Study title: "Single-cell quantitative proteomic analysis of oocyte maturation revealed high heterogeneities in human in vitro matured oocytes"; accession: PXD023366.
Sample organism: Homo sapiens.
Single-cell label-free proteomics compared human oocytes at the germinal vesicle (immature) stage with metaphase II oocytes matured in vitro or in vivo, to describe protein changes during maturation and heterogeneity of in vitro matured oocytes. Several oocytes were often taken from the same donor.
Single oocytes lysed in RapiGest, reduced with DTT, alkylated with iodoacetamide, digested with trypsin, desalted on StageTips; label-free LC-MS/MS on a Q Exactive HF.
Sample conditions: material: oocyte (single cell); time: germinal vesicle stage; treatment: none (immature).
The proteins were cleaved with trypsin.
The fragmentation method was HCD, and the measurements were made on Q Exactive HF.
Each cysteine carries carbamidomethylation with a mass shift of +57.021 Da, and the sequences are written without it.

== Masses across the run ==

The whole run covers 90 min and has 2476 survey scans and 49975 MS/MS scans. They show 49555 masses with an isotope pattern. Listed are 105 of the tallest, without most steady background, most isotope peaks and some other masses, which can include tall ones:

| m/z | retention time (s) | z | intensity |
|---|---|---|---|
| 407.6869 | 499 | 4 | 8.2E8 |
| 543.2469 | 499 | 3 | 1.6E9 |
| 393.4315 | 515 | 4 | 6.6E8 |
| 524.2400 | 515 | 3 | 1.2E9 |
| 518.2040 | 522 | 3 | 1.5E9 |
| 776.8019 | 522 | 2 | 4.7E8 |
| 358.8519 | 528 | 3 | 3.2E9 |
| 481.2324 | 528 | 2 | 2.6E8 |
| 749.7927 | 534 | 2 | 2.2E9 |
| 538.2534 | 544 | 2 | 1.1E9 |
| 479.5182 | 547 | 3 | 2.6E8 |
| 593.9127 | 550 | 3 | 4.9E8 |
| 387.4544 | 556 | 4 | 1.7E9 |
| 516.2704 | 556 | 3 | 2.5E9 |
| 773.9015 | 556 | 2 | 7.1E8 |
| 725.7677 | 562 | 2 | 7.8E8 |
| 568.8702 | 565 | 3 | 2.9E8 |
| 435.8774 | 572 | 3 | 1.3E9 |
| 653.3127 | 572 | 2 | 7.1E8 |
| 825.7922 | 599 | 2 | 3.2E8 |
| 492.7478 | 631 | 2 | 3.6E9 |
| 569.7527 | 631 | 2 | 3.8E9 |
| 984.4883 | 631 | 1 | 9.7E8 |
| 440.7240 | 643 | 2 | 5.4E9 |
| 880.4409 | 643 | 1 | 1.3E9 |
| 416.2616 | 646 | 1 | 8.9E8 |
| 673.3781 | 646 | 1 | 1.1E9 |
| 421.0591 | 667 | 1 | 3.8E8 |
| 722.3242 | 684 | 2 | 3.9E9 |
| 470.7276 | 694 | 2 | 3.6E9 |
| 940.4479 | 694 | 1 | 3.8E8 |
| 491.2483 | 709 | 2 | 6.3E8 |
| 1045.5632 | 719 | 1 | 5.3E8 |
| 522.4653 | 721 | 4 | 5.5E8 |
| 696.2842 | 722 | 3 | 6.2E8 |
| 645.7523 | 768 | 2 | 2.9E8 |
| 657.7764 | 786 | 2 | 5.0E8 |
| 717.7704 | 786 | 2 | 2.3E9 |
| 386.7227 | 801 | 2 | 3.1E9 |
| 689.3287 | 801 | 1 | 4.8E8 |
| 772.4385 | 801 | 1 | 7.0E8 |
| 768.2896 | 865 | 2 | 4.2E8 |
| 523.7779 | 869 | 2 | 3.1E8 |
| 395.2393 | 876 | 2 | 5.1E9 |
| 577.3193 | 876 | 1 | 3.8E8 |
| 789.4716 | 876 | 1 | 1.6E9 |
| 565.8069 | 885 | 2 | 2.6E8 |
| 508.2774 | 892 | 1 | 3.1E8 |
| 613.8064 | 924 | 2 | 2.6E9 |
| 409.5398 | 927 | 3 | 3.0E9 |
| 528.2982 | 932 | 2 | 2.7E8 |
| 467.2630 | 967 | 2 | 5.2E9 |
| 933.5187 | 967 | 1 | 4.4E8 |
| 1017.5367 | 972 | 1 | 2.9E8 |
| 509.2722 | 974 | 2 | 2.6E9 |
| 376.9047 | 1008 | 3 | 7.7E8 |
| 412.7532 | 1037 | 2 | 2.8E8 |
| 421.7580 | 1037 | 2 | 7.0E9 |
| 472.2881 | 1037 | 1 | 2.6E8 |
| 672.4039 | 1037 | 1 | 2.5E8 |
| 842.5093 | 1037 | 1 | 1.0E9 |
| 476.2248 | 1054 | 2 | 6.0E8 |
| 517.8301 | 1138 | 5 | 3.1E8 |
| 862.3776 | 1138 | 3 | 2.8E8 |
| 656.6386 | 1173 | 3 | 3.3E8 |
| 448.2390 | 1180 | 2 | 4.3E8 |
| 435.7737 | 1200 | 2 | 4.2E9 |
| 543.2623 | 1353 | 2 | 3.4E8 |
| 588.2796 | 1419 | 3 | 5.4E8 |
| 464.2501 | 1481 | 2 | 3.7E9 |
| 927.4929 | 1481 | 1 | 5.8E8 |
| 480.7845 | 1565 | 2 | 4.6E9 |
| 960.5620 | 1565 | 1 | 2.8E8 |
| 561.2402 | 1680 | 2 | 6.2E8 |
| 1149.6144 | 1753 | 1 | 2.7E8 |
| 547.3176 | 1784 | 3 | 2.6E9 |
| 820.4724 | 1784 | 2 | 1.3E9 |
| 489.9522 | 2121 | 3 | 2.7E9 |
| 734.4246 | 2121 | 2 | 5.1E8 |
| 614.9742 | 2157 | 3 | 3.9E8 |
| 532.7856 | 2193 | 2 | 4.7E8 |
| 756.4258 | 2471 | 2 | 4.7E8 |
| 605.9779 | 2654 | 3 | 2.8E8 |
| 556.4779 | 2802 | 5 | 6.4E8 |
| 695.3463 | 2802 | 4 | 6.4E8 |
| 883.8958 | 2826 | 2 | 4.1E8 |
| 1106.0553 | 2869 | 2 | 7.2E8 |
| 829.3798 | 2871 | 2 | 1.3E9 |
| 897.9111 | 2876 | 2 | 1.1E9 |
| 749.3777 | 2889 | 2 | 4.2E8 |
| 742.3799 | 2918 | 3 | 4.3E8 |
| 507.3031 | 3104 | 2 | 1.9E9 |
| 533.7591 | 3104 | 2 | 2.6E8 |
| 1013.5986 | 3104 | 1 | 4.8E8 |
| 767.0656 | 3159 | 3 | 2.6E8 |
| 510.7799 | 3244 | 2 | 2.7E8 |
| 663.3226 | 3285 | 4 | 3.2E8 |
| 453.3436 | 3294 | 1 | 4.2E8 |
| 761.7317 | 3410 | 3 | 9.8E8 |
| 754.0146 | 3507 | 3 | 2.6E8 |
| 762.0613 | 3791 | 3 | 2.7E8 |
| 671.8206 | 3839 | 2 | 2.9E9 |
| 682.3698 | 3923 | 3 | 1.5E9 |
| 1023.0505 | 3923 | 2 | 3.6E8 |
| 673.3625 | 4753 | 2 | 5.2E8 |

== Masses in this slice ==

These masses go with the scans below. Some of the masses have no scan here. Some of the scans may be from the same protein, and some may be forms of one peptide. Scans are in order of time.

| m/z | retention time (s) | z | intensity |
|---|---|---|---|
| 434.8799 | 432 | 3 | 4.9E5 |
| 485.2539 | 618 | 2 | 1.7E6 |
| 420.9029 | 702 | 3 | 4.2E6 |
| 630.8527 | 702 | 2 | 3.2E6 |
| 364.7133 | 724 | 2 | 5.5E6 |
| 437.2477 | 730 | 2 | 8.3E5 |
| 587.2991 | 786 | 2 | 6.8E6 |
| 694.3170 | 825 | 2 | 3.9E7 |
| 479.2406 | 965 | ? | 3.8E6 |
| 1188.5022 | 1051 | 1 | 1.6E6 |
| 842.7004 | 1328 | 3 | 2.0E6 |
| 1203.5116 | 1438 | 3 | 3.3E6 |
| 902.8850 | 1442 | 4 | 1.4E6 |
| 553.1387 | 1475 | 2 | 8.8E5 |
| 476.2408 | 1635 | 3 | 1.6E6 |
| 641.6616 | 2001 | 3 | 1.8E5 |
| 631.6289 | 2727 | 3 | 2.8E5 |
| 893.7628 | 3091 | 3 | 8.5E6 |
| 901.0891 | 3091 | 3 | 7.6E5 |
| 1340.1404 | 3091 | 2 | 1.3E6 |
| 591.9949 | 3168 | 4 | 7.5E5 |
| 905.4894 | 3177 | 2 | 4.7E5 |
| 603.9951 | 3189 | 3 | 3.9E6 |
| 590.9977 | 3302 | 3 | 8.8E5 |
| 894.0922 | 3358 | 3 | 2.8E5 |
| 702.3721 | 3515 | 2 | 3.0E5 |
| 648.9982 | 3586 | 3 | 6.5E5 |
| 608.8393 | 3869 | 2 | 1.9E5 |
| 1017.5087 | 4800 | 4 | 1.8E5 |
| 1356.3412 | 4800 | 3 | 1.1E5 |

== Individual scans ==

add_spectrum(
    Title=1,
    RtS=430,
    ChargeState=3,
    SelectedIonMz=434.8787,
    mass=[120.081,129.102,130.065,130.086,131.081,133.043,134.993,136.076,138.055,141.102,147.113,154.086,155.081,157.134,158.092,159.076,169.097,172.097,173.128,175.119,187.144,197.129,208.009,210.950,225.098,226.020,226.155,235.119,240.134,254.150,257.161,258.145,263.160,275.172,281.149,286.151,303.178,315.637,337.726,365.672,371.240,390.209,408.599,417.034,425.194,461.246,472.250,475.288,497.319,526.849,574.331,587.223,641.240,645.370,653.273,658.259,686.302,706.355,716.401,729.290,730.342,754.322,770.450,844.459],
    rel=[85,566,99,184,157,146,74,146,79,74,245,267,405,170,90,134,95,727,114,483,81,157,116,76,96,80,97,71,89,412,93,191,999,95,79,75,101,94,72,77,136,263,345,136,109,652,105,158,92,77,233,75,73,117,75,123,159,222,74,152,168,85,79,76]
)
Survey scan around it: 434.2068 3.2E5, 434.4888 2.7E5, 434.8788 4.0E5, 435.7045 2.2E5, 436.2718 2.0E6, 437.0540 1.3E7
Candidate peptides:
  SM[Oxidation]SHQAAIASQR (prob. 99%)
Protein: Vacuolar protein sorting-associated protein 26B (VPS26B, Q4G0F5)
Peak labels: 158.092 y1-NH3; 175.119 y1; 286.151 y2-NH3; 303.178 y2; 390.209 y3; 461.246 y4; 574.331 y5; 587.223 b5; 641.240 b6-NH3; 645.370 y6; 658.259 b6; 716.401 y7; 844.459 y8

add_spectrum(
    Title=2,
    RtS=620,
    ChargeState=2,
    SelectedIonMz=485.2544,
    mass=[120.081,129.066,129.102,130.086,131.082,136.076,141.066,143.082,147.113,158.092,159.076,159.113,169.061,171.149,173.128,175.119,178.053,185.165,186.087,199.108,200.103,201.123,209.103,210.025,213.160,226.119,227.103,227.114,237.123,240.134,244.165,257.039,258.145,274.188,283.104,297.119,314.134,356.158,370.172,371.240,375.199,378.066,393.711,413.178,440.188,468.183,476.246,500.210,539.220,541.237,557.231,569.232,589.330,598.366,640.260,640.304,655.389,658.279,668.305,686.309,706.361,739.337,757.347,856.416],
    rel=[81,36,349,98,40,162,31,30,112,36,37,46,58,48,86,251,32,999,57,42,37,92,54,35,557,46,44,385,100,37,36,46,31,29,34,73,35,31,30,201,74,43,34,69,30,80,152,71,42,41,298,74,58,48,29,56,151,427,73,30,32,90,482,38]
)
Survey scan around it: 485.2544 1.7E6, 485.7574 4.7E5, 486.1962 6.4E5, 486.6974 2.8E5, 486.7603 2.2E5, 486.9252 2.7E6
Candidate peptides:
  LVVTGSGEHA (prob. 99%)
Protein: Transducin-like enhancer protein 6 (TLE6, Q9H808)
Peak labels: 131.082 int TG-CO; 141.066 int TG-H2O; 159.076 int TG; 173.128 int VT-CO; 185.165 a2; 201.123 int VT; 209.103 y2-H2O; 213.160 b2; 227.114 y2; 240.134 int VTG-H2O; 258.145 int VTG; 356.158 y3; 370.172 y8-H2O++; 413.178 y4; 476.246 prec-H2O++; 500.210 y5; 539.220 y6-H2O; 557.231 y6; 658.279 y7; 739.337 y8-H2O; 757.347 y8; 856.416 y9

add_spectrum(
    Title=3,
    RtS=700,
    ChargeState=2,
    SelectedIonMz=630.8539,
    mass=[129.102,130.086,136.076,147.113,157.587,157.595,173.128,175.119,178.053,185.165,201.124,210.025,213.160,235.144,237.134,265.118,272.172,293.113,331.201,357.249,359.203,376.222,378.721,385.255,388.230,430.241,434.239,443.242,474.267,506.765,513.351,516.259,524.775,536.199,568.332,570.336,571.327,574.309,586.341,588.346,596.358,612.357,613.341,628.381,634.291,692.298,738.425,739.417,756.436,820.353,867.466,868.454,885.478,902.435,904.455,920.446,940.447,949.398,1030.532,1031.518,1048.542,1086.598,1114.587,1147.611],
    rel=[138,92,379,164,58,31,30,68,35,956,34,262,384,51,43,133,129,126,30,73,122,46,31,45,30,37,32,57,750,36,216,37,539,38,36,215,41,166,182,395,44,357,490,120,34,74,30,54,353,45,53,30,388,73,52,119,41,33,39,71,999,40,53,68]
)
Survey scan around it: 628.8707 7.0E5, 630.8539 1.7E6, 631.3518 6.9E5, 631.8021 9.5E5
Candidate peptides:
  LVYEQDRPLK (prob. 99%)
Protein: Phosphatidylethanolamine-binding protein 1 (PEBP1, P30086)
Peak labels: 129.102 y1-H2O; 130.086 y1-NH3; 136.076 immonium Y; 147.113 y1; 185.165 a2; 213.160 b2; 265.118 int YE-CO; 293.113 int YE; 357.249 y3; 376.222 b3; 378.721 y6++; 434.239 y7-H2O++; 443.242 y7++; 513.351 y4; 516.259 y8-NH3++; 524.775 y8++; 536.199 int YEQD; 574.309 y9++; 628.381 y5; 738.425 y6-H2O; 739.417 y6-NH3; 756.436 y6; 867.466 y7-H2O; 868.454 y7-NH3; 885.478 y7; 904.455 b7; 1030.532 y8-H2O; 1031.518 y8-NH3; 1048.542 y8; 1086.598 a9; 1114.587 b9; 1147.611 y9

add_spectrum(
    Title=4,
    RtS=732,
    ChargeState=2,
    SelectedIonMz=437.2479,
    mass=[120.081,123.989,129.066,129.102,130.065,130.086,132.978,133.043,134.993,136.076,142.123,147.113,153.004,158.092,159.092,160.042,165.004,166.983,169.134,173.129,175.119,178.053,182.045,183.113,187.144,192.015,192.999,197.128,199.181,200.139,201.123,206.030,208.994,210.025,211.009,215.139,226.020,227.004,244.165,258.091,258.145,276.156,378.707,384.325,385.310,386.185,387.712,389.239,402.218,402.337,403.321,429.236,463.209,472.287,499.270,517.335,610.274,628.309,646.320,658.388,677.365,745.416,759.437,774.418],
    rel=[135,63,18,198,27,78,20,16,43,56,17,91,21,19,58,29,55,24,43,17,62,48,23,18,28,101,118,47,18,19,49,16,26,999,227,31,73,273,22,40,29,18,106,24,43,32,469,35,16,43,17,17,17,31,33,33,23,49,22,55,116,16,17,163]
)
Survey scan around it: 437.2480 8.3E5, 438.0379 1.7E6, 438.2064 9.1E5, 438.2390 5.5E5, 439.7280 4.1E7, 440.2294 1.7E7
Candidate peptides:
  VPCKLEK (prob. 99%)
Protein: Transducin-like enhancer protein 6 (TLE6, Q9H808)
Peak labels: 129.102 y1-H2O; 130.086 y1-NH3; 133.043 immonium C(cam); 147.113 y1; 169.134 a2; 197.128 b2; 258.145 y2-H2O; 276.156 y2; 378.707 y6-H2O++; 386.185 int PCK; 387.712 y6++; 389.239 y3; 402.218 int CKL; 499.270 int PCKL; 517.335 y4; 628.309 int PCKLE; 677.365 y5; 774.418 y6

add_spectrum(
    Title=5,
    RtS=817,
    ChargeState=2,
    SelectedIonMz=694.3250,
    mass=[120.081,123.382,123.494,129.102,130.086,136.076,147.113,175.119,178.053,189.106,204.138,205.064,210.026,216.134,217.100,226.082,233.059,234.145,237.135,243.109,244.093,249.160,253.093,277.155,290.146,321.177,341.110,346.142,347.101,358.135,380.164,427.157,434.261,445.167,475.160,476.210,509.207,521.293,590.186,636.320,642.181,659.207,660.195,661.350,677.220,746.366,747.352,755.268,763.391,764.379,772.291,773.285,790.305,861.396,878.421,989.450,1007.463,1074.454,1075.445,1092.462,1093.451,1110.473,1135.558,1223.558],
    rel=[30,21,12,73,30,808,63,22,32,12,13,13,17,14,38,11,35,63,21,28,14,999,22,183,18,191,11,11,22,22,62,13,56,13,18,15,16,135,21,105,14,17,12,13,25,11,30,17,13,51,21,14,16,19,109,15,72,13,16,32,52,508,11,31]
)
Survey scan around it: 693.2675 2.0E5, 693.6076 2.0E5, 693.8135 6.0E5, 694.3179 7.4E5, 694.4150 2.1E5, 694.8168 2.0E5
Candidate peptides:
  HDKEDFPASWR (prob. 90%)
Protein: Bis(5'-adenosyl)-triphosphatase (FHIT, P49789)
Peak labels: 120.081 immonium F; 175.119 y1; 253.093 b2; 746.366 y6-NH3; 763.391 y6; 861.396 y7-NH3; 878.421 y7; 989.450 y8-H2O; 1007.463 y8; 1135.558 y9

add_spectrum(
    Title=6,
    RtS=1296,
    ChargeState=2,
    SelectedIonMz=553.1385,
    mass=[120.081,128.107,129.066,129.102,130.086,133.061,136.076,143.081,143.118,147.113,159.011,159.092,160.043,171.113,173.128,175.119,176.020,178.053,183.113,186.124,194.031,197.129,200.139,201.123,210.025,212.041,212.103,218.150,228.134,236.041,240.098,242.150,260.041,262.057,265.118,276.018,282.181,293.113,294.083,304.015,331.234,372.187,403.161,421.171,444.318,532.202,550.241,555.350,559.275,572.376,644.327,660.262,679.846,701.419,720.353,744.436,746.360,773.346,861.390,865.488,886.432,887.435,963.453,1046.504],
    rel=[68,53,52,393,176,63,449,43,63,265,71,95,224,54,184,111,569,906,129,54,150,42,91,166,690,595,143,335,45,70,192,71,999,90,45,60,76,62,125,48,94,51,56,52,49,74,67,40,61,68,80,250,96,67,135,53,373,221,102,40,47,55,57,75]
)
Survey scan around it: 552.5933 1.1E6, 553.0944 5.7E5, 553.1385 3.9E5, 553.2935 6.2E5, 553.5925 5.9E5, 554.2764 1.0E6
Candidate peptides: not identified

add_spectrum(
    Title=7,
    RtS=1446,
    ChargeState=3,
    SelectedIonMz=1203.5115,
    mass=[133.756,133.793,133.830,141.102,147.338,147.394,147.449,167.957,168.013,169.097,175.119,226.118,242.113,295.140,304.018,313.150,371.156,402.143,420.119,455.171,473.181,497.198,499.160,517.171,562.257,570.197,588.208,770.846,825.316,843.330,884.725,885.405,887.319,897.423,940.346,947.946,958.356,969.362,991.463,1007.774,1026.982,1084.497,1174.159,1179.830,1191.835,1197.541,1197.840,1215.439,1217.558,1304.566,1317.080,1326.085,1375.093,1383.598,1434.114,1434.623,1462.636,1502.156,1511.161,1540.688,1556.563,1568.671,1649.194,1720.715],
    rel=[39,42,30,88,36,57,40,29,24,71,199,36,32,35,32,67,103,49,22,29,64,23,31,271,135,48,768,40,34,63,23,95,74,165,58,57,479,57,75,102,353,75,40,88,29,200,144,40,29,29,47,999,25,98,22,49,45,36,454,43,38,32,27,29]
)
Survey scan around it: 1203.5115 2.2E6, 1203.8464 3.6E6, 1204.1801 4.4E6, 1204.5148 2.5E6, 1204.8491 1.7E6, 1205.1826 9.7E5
Candidate peptides:
  APGSCDPGTDPCPEDASTPRPPEASSSPPEGSQDR (prob. 95%)
Protein: Transducin-like enhancer protein 6 (TLE6, Q9H808)
Peak labels: 141.102 a2; 169.097 b2; 175.119 y1; 226.118 b3; 242.113 int PGS; 295.140 b4-H2O; 313.150 b4; 371.156 int DPGT; 402.143 int PGSC; 420.119 int GSCD; 455.171 b5-H2O; 473.181 b5; 517.171 int PGSCD; 562.257 y5; 570.197 b6-H2O; 588.208 b6; 770.846 y15++; 825.316 b9-H2O; 843.330 b9; 885.405 y8; 897.423 y17++; 940.346 b10-H2O; 947.946 y18++; 958.356 b10; 991.463 y19++; 1026.982 y20++; 1084.497 y21++; 1179.830 y34+++; 1197.541 y23++; 1197.840 prec-NH3+++; 1215.439 b12; 1317.080 y25-H2O++; 1326.085 y25++; 1375.093 y26-NH3++; 1383.598 y26++; 1434.114 y27++; 1434.623 y27++ M+1; 1462.636 y28++; 1502.156 y29-H2O++; 1511.161 y29++; 1540.688 y15; 1556.563 b15; 1568.671 y30++; 1720.715 y33++

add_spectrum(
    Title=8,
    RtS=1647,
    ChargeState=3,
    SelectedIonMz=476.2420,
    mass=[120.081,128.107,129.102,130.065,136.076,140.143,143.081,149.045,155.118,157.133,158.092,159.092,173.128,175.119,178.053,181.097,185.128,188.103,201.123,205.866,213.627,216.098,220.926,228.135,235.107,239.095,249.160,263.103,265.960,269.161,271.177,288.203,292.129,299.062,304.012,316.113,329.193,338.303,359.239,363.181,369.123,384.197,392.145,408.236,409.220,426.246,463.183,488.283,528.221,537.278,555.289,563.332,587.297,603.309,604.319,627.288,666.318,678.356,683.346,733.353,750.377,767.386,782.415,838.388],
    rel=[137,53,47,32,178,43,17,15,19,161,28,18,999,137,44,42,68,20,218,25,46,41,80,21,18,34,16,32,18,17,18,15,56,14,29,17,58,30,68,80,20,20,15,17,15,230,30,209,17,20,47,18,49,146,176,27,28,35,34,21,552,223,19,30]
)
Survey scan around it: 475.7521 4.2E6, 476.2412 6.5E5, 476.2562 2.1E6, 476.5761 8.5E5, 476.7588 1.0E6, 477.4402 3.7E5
Candidate peptides:
  NTSWGVVQEPPGR (prob. 99%)
Protein: Transducin-like enhancer protein 6 (TLE6, Q9H808)
Peak labels: 158.092 y1-NH3; 159.092 immonium W; 175.119 y1; 188.103 a2; 213.627 y4++; 216.098 b2; 329.193 y3; 408.236 y4-H2O; 409.220 y4-NH3; 426.246 y4; 528.221 b5-H2O; 537.278 y5-H2O; 555.289 y5; 627.288 b6-H2O; 666.318 y6-NH3; 683.346 y6; 782.415 y7

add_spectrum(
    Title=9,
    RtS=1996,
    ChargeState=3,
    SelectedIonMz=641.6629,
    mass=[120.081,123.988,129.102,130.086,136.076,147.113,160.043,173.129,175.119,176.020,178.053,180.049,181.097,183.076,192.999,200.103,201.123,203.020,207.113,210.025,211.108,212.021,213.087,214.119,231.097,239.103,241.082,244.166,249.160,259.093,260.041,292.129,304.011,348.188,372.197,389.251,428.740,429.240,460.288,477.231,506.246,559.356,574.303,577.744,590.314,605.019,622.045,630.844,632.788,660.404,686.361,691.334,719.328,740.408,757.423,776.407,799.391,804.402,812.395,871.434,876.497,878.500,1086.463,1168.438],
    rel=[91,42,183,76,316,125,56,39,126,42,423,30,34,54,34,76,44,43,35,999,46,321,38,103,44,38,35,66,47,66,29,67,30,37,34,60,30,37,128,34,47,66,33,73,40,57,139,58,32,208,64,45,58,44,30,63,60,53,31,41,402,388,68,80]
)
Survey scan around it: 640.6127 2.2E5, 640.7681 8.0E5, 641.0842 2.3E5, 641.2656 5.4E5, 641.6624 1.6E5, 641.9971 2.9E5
Candidate peptides:
  EEIYQLNSDKIIESNK (prob. 99%)
Protein: Alpha-methylacyl-CoA racemase (AMACR, Q9UHK6)
Peak labels: 129.102 y1-H2O; 130.086 y1-NH3; 136.076 immonium Y; 147.113 y1; 231.097 a2; 241.082 b2-H2O; 259.093 b2; 348.188 y3; 477.231 y4; 574.303 y10++; 590.314 y5; 630.844 y11++; 776.407 y13++

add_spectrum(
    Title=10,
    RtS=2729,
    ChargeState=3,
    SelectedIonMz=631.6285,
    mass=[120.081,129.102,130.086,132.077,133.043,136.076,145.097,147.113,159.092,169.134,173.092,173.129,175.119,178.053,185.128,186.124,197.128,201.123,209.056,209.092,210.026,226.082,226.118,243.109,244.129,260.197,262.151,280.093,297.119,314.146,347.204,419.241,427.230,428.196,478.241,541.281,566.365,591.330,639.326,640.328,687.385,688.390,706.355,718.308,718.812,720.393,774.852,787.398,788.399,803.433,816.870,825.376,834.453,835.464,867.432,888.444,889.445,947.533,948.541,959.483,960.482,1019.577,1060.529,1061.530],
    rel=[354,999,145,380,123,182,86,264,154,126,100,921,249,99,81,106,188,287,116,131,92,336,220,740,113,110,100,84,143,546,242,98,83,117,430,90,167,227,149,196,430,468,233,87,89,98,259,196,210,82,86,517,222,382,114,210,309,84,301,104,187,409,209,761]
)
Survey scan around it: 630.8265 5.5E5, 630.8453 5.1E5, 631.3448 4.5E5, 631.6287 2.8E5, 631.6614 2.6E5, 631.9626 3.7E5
Candidate peptides:
  DKTLQESSFEDIMATR with a sodium ion in place of a proton (+21.982 Da); the site is not settled (prob. 90%)
Protein: Transducin-like enhancer protein 6 (TLE6, Q9H808)
Peak labels: 120.081 immonium F; 173.092 b3++; 175.119 y1; 226.118 b2-H2O; 244.129 b2; 347.204 y3; 478.241 y4; 591.330 y5; 706.355 y6; 718.308 y12++; 718.812 y12++ M+1; 774.852 y13++; 816.870 y14-NH3++; 825.376 y14++

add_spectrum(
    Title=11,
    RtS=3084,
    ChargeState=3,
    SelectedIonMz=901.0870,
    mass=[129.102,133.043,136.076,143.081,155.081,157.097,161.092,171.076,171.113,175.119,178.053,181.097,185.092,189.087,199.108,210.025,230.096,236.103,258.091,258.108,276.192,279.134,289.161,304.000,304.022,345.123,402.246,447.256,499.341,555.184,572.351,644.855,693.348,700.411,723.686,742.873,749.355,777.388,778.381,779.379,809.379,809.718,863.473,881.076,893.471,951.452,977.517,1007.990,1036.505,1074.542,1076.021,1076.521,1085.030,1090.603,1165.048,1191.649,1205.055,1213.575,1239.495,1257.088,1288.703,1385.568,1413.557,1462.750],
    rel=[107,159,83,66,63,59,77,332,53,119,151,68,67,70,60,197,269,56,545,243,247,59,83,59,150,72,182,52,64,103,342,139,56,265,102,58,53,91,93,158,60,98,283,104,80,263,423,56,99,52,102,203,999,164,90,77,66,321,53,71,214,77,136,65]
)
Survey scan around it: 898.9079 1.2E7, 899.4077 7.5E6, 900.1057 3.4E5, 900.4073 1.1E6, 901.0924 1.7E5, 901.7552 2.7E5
Candidate peptides:
  STSPCPGISNSESSPTLNYQGILNR with a sodium ion in place of a proton (+21.982 Da); the site is not settled (prob. 90%)
Protein: Transducin-like enhancer protein 6 (TLE6, Q9H808)
Peak labels: 133.043 immonium C(cam); 136.076 immonium Y; 155.081 int PG; 157.097 int SP-CO; 161.092 a2; 171.076 b2-H2O; 171.113 int GI; 175.119 y1; 181.097 int PT-H2O; 185.092 int SP; 189.087 b2; 199.108 int PT; 230.096 int PC-CO; 258.091 int PC; 258.108 b3-H2O; 289.161 y2; 345.123 int SPC; 402.246 y3; 572.351 y5; 644.855 y11++; 700.411 y6; 863.473 y7; 951.452 y17++; 977.517 y8; 1007.990 y18++; 1036.505 y19++; 1076.021 y20-H2O++; 1076.521 y20-NH3++; 1085.030 y20++; 1090.603 y9; 1165.048 y21++; 1191.649 y10; 1205.055 y22-NH3++; 1213.575 y22++; 1239.495 b12; 1257.088 y23++; 1288.703 y11; 1385.568 a14; 1413.557 b14

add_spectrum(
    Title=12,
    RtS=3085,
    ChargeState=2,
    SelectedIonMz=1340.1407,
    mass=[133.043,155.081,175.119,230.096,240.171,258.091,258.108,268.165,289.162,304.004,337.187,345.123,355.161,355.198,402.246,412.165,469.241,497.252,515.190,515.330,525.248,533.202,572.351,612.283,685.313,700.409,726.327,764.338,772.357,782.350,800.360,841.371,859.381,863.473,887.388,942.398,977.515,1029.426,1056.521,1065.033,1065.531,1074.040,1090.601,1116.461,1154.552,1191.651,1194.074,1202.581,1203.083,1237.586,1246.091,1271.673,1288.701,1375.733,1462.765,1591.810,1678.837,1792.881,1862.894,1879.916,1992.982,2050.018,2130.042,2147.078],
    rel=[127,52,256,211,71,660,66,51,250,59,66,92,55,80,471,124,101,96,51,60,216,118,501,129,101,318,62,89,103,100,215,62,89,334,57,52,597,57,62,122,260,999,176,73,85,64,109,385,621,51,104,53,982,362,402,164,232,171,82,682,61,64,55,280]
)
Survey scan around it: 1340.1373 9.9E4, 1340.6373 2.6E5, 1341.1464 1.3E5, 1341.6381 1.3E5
Compared with scan 11, the neutral mass is about 21.97 Da lighter. Shared peaks include scan 11's y3, y5, y6, y7, y8, y9, y10 and y11. Moved by the same mass, divided by the ion's charge: that scan's y20++ to 1074.040, y22++ to 1202.581, y23++ to 1246.091.
Candidate peptides:
  STSPCPGISNSESSPTLNYQGILNR (prob. 99%)
Protein: Transducin-like enhancer protein 6 (TLE6, Q9H808)
Peak labels: 133.043 immonium C(cam); 155.081 int PG; 175.119 y1; 230.096 int PC-CO; 258.091 int PC; 258.108 b3-H2O; 268.165 int PGI; 289.162 y2; 345.123 int SPC; 355.161 b4-H2O; 355.198 int PGIS; 402.246 y3; 412.165 int PCPG; 469.241 int PGISN; 515.190 b5-H2O; 515.330 y4; 525.248 int PCPGI; 533.202 b5; 572.351 y5; 612.283 int PCPGIS; 700.409 y6; 782.350 b8-H2O; 800.360 b8; 863.473 y7; 887.388 b9; 977.515 y8; 1065.033 y20-H2O++; 1065.531 y20-NH3++; 1074.040 y20++; 1090.601 y9; 1191.651 y10; 1194.074 y22-NH3++; 1202.581 y22++; 1203.083 y22++ M+1; 1237.586 y23-NH3++; 1246.091 y23++; 1271.673 y11-NH3; 1288.701 y11; 1375.733 y12; 1462.765 y13; 1591.810 y14; 1678.837 y15; 1792.881 y16; 1862.894 y17-NH3; 1879.916 y17; 1992.982 y18; 2050.018 y19; 2130.042 y20-NH3; 2147.078 y20

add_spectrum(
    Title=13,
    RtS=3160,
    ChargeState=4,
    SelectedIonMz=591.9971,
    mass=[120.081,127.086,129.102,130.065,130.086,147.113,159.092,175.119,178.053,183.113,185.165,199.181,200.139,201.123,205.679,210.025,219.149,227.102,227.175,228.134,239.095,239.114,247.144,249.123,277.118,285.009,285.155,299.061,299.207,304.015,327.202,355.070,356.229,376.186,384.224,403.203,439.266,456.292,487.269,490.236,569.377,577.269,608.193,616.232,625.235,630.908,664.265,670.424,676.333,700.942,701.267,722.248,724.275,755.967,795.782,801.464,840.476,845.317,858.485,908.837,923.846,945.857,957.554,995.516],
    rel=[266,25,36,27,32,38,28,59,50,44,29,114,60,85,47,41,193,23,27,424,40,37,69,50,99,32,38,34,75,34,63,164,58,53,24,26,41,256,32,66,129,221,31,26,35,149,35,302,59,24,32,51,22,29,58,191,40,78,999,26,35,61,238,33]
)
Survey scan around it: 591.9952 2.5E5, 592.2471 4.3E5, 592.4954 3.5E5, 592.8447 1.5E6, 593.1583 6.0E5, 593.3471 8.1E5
Candidate peptides:
  VFEVPEMSPVTCCDVSSNNR with a potassium ion in place of a proton (+37.956 Da) (unlocalised) (prob. 40%)
Protein: Transducin-like enhancer protein 6 (TLE6, Q9H808), if the peptide is right
Peak labels: 120.081 immonium F; 175.119 y1; 219.149 a2; 247.144 b2; 376.186 b3; 403.203 y3; 490.236 y4; 577.269 y5; 676.333 y6; 945.857 y16++

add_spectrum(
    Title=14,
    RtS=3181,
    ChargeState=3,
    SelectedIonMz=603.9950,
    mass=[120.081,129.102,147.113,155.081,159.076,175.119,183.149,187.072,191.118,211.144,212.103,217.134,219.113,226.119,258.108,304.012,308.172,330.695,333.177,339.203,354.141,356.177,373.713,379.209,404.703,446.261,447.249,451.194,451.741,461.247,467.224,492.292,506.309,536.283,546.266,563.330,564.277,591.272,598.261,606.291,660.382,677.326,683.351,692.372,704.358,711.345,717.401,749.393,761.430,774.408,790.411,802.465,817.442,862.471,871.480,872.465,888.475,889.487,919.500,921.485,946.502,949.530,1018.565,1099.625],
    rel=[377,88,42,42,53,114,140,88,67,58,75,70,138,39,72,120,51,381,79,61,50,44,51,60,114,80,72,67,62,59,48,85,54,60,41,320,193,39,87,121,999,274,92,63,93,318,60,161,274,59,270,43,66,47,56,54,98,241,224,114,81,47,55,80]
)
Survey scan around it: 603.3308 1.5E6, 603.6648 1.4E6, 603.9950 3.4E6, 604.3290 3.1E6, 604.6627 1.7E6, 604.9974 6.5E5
Candidate peptides:
  FPESHLPIQTPGAFLR (prob. 99%)
Protein: Transducin-like enhancer protein 6 (TLE6, Q9H808)
Peak labels: 120.081 immonium F; 155.081 int PG; 175.119 y1; 183.149 int LP-CO; 191.118 int AF-CO; 211.144 int LP; 217.134 a2; 219.113 int AF; 226.119 int PGA; 330.695 y6++; 339.203 int PIQ; 354.141 int ESH; 356.177 b6++; 404.703 b7++; 451.194 int PESH; 461.247 b8++; 467.224 int ESHL; 506.309 y4; 563.330 y5; 564.277 int PESHL; 598.261 b5; 660.382 y6; 683.351 a6; 711.345 b6; 761.430 y7; 871.480 y8-H2O; 872.465 y8-NH3; 889.487 y8; 921.485 b8; 1099.625 y10

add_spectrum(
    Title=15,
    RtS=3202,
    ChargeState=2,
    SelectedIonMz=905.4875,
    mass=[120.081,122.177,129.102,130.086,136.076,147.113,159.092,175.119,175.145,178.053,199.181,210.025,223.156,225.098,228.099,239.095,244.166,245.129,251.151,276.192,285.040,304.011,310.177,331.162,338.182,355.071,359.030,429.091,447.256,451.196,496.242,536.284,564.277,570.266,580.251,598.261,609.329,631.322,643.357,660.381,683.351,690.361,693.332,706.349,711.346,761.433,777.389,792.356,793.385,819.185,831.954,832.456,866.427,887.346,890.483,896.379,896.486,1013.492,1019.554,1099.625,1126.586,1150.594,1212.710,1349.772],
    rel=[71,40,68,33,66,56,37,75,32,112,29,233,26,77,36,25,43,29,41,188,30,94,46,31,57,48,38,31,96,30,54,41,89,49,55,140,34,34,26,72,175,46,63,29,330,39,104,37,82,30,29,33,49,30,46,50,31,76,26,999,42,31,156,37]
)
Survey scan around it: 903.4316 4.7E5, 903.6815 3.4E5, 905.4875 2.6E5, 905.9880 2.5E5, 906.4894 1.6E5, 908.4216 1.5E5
Same neutral mass as scan 14, at another charge and at about the same time. The peaks in common include that scan's b5, b6, y1, y6, y7 and y10.
Candidate peptides:
  FPESHLPIQTPGAFLR (prob. 99%)
Protein: Transducin-like enhancer protein 6 (TLE6, Q9H808)
Peak labels: 120.081 immonium F; 175.119 y1; 223.156 int HL-CO; 225.098 int SH; 245.129 b2; 251.151 int HL; 338.182 int SHL; 451.196 int PESH; 564.277 int PESHL; 570.266 a5; 580.251 b5-H2O; 598.261 b5; 643.357 y6-NH3; 660.381 y6; 683.351 a6; 693.332 b6-H2O; 711.346 b6; 761.433 y7; 831.954 y15++; 832.456 y15++ M+1; 896.486 prec-H2O++; 1099.625 y10; 1150.594 b10; 1212.710 y11; 1349.772 y12

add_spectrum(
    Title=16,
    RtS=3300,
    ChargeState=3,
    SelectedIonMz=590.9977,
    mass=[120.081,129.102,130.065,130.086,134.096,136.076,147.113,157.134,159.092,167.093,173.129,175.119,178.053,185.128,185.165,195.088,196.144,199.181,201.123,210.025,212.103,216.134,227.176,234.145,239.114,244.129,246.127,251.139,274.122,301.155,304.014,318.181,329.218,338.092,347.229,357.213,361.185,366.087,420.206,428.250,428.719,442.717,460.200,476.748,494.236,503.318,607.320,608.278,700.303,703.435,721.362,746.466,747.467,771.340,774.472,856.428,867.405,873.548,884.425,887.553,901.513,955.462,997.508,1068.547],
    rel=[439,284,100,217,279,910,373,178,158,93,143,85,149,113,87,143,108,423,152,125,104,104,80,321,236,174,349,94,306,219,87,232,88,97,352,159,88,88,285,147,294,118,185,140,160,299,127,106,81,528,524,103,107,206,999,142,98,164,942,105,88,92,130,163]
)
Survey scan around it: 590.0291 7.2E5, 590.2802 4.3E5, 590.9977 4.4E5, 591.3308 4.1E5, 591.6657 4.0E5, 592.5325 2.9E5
Candidate peptides:
  LAGHDINYLALSGVLSK (prob. 99%)
Protein: Alpha-methylacyl-CoA racemase (AMACR, Q9UHK6)
Peak labels: 129.102 y1-H2O; 130.086 y1-NH3; 136.076 immonium Y; 147.113 y1; 157.134 a2; 167.093 int GH-CO; 173.129 int LS-CO; 185.128 b2; 195.088 int GH; 201.123 int LS; 216.134 y2-H2O; 234.145 y2; 244.129 int SGV; 329.218 y3-H2O; 347.229 y3; 357.213 int LSGV; 361.185 b7++; 442.717 b8++; 494.236 b5; 503.318 y5; 607.320 b6; 703.435 y7; 721.362 b7; 774.472 y8; 856.428 a8; 867.405 b8-NH3; 884.425 b8; 887.553 y9; 997.508 b9; 1068.547 b10

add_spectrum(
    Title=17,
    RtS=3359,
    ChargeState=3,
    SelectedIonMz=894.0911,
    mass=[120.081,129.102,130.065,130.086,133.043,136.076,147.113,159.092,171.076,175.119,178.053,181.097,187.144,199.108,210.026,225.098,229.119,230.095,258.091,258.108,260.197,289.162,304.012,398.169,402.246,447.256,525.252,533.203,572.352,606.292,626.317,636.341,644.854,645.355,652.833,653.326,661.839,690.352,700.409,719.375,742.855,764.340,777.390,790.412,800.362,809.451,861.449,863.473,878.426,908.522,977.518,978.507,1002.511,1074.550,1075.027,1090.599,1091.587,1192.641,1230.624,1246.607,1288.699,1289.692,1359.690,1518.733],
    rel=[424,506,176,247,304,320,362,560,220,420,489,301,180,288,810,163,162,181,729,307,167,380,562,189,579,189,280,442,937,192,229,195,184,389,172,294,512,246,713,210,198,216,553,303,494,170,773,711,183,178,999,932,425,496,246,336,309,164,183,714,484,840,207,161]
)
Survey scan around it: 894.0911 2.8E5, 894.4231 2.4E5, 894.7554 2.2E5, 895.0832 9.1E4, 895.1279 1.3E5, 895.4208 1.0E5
Relative to scan 12, this peptide measures about 0.98 Da heavier. The peaks in common include scan 12's b5, b8, y1, y2, y3, y5, y6 and y7. Shifted by that mass, divided by the ion's charge: scan 12's y8 to 978.507, y9 to 1091.587, y10 to 1192.641, y11 to 1289.692, y20++ to 1074.550.
Candidate peptides:
  STSPCPGISNSESSPTLN[Deamidated]YQGILNR (prob. 75%)
  STSPCPGISN[Deamidated]SESSPTLNYQGILNR (prob. 15%)
Protein: Transducin-like enhancer protein 6 (TLE6, Q9H808)
Peak labels (first sequence): 133.043 immonium C(cam); 136.076 immonium Y; 171.076 b2-H2O; 175.119 y1; 258.108 b3-H2O; 289.162 y2; 402.246 y3; 525.252 int PCPGI; 533.203 b5; 572.352 y5; 636.341 y11-H2O++; 645.355 y11++; 700.409 y6; 800.362 b8; 863.473 y7; 978.507 y8; 1074.550 y20++; 1091.587 y9; 1192.641 y10; 1246.607 y23++; 1289.692 y11; 1359.690 y12-NH3

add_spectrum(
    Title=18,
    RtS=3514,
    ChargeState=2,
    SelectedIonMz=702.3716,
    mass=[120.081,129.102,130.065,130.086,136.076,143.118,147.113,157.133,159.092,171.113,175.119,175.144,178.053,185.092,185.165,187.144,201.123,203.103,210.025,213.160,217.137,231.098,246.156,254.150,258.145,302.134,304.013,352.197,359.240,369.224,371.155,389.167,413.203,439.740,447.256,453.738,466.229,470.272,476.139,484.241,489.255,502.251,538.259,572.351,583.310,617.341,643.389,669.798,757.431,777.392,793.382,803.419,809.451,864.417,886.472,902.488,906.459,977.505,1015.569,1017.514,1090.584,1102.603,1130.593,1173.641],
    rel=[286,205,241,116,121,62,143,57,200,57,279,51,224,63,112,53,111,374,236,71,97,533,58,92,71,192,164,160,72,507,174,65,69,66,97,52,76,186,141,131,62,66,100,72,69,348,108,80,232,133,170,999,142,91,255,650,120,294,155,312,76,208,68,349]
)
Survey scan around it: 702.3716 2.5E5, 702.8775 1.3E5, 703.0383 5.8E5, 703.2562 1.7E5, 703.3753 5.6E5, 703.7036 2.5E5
Candidate peptides:
  TEASLVWFTPPR (prob. 99%)
Protein: DNA polymerase subunit gamma-2 (POLG2, Q9UHN1)
Peak labels: 120.081 immonium F; 159.092 immonium W; 175.119 y1; 185.165 int LV-CO; 201.123 int SL; 203.103 a2; 213.160 int LV; 231.098 b2; 302.134 b3; 352.197 y3-NH3; 369.224 y3; 371.155 b4-H2O; 389.167 b4; 470.272 y4; 484.241 b5-H2O; 502.251 b5; 583.310 b6-H2O; 617.341 y5; 803.419 y6; 902.488 y7; 1015.569 y8; 1102.603 y9; 1173.641 y10

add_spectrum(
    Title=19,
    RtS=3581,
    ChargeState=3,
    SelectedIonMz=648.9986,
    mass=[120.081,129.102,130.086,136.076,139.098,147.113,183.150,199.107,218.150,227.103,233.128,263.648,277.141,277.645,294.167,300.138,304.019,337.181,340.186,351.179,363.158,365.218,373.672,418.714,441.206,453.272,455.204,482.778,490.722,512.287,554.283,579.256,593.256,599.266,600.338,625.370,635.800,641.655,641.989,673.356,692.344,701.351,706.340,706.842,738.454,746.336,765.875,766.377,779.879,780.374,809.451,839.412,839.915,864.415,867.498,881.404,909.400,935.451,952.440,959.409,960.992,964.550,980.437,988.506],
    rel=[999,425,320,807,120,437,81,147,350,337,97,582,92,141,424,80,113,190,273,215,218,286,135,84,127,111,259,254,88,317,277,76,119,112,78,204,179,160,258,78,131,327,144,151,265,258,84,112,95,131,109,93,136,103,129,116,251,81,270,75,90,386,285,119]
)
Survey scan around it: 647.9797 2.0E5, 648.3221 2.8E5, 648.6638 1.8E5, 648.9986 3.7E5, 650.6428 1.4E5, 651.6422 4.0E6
Candidate peptides:
  EAGRPLEMAVSEPEASAAK as its M+2 isotope (prob. 15%)
  RNEGISRSGPESSQAIEK (prob. 10%)
Protein: Isoform 3 of Zinc finger protein 37 homolog (ZFP37, Q9Y6Q3-3), if the peptide is right
Peak labels (first sequence): 129.102 y1-H2O; 130.086 y1-NH3; 147.113 y1; 218.150 y2; 337.181 y7++; 635.800 b12++; 673.356 y7; 988.506 y10

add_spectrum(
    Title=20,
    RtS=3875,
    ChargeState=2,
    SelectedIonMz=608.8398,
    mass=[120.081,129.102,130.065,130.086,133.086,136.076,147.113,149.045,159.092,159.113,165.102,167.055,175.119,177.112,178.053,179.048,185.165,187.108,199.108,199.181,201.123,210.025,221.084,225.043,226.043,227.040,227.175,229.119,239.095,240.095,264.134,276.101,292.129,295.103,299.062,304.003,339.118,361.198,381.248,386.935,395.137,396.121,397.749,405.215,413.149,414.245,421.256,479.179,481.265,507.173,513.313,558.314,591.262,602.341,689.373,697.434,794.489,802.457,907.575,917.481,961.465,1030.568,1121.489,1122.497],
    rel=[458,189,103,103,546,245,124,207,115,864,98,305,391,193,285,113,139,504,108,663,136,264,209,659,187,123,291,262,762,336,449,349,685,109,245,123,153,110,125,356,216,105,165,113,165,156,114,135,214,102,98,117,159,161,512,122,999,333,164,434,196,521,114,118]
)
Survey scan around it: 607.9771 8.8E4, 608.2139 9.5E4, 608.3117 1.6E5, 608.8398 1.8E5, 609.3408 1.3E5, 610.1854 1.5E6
Candidate peptides:
  SVLDLSLQWR (prob. 99%)
Protein: Tether containing UBX domain for GLUT4 (ASPSCR1, Q9BZE9)
Peak labels: 159.092 immonium W; 159.113 a2; 175.119 y1; 187.108 b2; 361.198 y2; 602.341 y4; 689.373 y5; 802.457 y6; 917.481 y7; 1030.568 y8

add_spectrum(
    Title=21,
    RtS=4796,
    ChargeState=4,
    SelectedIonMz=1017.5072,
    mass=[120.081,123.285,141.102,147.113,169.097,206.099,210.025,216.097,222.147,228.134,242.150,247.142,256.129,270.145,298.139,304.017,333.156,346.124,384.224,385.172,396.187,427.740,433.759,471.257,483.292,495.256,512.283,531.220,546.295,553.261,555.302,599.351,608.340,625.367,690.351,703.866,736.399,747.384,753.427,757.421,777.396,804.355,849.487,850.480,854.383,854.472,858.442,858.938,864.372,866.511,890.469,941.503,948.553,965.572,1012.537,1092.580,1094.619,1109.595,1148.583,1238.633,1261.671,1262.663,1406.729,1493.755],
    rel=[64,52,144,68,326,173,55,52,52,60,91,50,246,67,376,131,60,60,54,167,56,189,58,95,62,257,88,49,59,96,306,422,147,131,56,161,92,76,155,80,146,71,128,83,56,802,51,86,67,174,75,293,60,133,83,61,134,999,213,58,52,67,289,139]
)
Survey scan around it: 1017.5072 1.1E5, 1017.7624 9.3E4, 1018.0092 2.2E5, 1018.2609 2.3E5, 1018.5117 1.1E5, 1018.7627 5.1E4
Candidate peptides:
  QIGNVLQIVESCSQLQGFQSEEVSPAEPASPGTPQQVK (prob. 90%)
Protein: Transducin-like enhancer protein 6 (TLE6, Q9H808)
Peak labels: 120.081 immonium F; 141.102 int PA-CO; 147.113 y1; 169.097 int PA; 216.097 int SQ; 228.134 int QV; 242.150 b2; 256.129 int SPA; 298.139 int PAE; 333.156 int QGF; 346.124 int SEE; 384.224 int IGNV; 385.172 int SPAE; 396.187 b4-NH3; 427.740 y8++; 471.257 y9++; 495.256 b5-NH3; 512.283 b5; 546.295 y11-H2O++; 553.261 int PAEPAS; 555.302 y11++; 599.351 y5; 608.340 b6-NH3; 625.367 b6; 703.866 y14++; 736.399 b7-NH3; 747.384 y15++; 753.427 b7; 757.421 y7; 849.487 b8-NH3; 854.472 y8; 866.511 b8; 941.503 y9; 948.553 b9-NH3; 965.572 b9; 1012.537 y10; 1094.619 b10; 1109.595 y11; 1238.633 y12; 1406.729 y14; 1493.755 y15

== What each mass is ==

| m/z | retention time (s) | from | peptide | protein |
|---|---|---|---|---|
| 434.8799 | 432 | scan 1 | SM[Oxidation]SHQAAIASQR | VPS26B |
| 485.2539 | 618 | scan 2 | LVVTGSGEHA | TLE6 |
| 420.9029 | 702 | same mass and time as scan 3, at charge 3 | LVYEQDRPLK | PEBP1 |
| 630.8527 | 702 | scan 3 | LVYEQDRPLK | PEBP1 |
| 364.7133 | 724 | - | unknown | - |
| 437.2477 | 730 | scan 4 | VPCKLEK | TLE6 |
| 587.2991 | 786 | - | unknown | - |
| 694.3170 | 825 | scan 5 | HDKEDFPASWR | FHIT |
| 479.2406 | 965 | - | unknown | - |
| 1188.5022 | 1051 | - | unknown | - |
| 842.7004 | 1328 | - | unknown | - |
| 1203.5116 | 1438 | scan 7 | APGSCDPGTDPCPEDASTPRPPEASSSPPEGSQDR | TLE6 |
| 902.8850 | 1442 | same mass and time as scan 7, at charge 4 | APGSCDPGTDPCPEDASTPRPPEASSSPPEGSQDR | TLE6 |
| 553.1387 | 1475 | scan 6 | unknown | - |
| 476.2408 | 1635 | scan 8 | NTSWGVVQEPPGR | TLE6 |
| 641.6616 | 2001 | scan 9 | EEIYQLNSDKIIESNK | AMACR |
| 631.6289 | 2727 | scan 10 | DKTLQESSFEDIMATR and a sodium ion in place of a proton (+21.982 Da), position not fixed by the fragments | TLE6 |
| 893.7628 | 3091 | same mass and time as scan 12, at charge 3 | STSPCPGISNSESSPTLNYQGILNR | TLE6 |
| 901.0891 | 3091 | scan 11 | STSPCPGISNSESSPTLNYQGILNR, carrying a sodium ion in place of a proton (+21.982 Da) at an undetermined site | TLE6 |
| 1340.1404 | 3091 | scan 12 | STSPCPGISNSESSPTLNYQGILNR | TLE6 |
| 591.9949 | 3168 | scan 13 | VFEVPEMSPVTCCDVSSNNR, carrying a potassium ion in place of a proton (+37.956 Da) at an undetermined site (only a guess) | TLE6, if the peptide is right |
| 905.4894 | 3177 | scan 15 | FPESHLPIQTPGAFLR | TLE6 |
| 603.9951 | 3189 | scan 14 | FPESHLPIQTPGAFLR | TLE6 |
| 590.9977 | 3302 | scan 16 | LAGHDINYLALSGVLSK | AMACR |
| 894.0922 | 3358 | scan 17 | STSPCPGISNSESSPTLN[Deamidated]YQGILNR (site uncertain) | TLE6 |
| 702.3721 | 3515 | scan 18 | TEASLVWFTPPR | POLG2 |
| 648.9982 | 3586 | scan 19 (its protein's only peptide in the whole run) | EAGRPLEMAVSEPEASAAK as its M+2 isotope (only a guess) | ZFP37, if the peptide is right (rests on one peptide) |
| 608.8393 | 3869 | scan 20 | SVLDLSLQWR | ASPSCR1 |
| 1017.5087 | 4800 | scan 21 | QIGNVLQIVESCSQLQGFQSEEVSPAEPASPGTPQQVK | TLE6 |
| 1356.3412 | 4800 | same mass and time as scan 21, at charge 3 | QIGNVLQIVESCSQLQGFQSEEVSPAEPASPGTPQQVK | TLE6 |

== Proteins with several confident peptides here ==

- Scans 2, 4, 7, 8, 10, 11, 12, 14, 15, 17 and 21: 8 peptides of Transducin-like enhancer protein 6 (TLE6, Q9H808). These scans cover residues 15-39, 74-127, 192-239, 273-279, 323-338 and 556-565 of its 572 residues. Scan 13 may belong here too.
- Scans 9 and 16: 2 peptides of Alpha-methylacyl-CoA racemase (AMACR, Q9UHK6). These scans cover residues 119-135 and 362-377 of its 382 residues.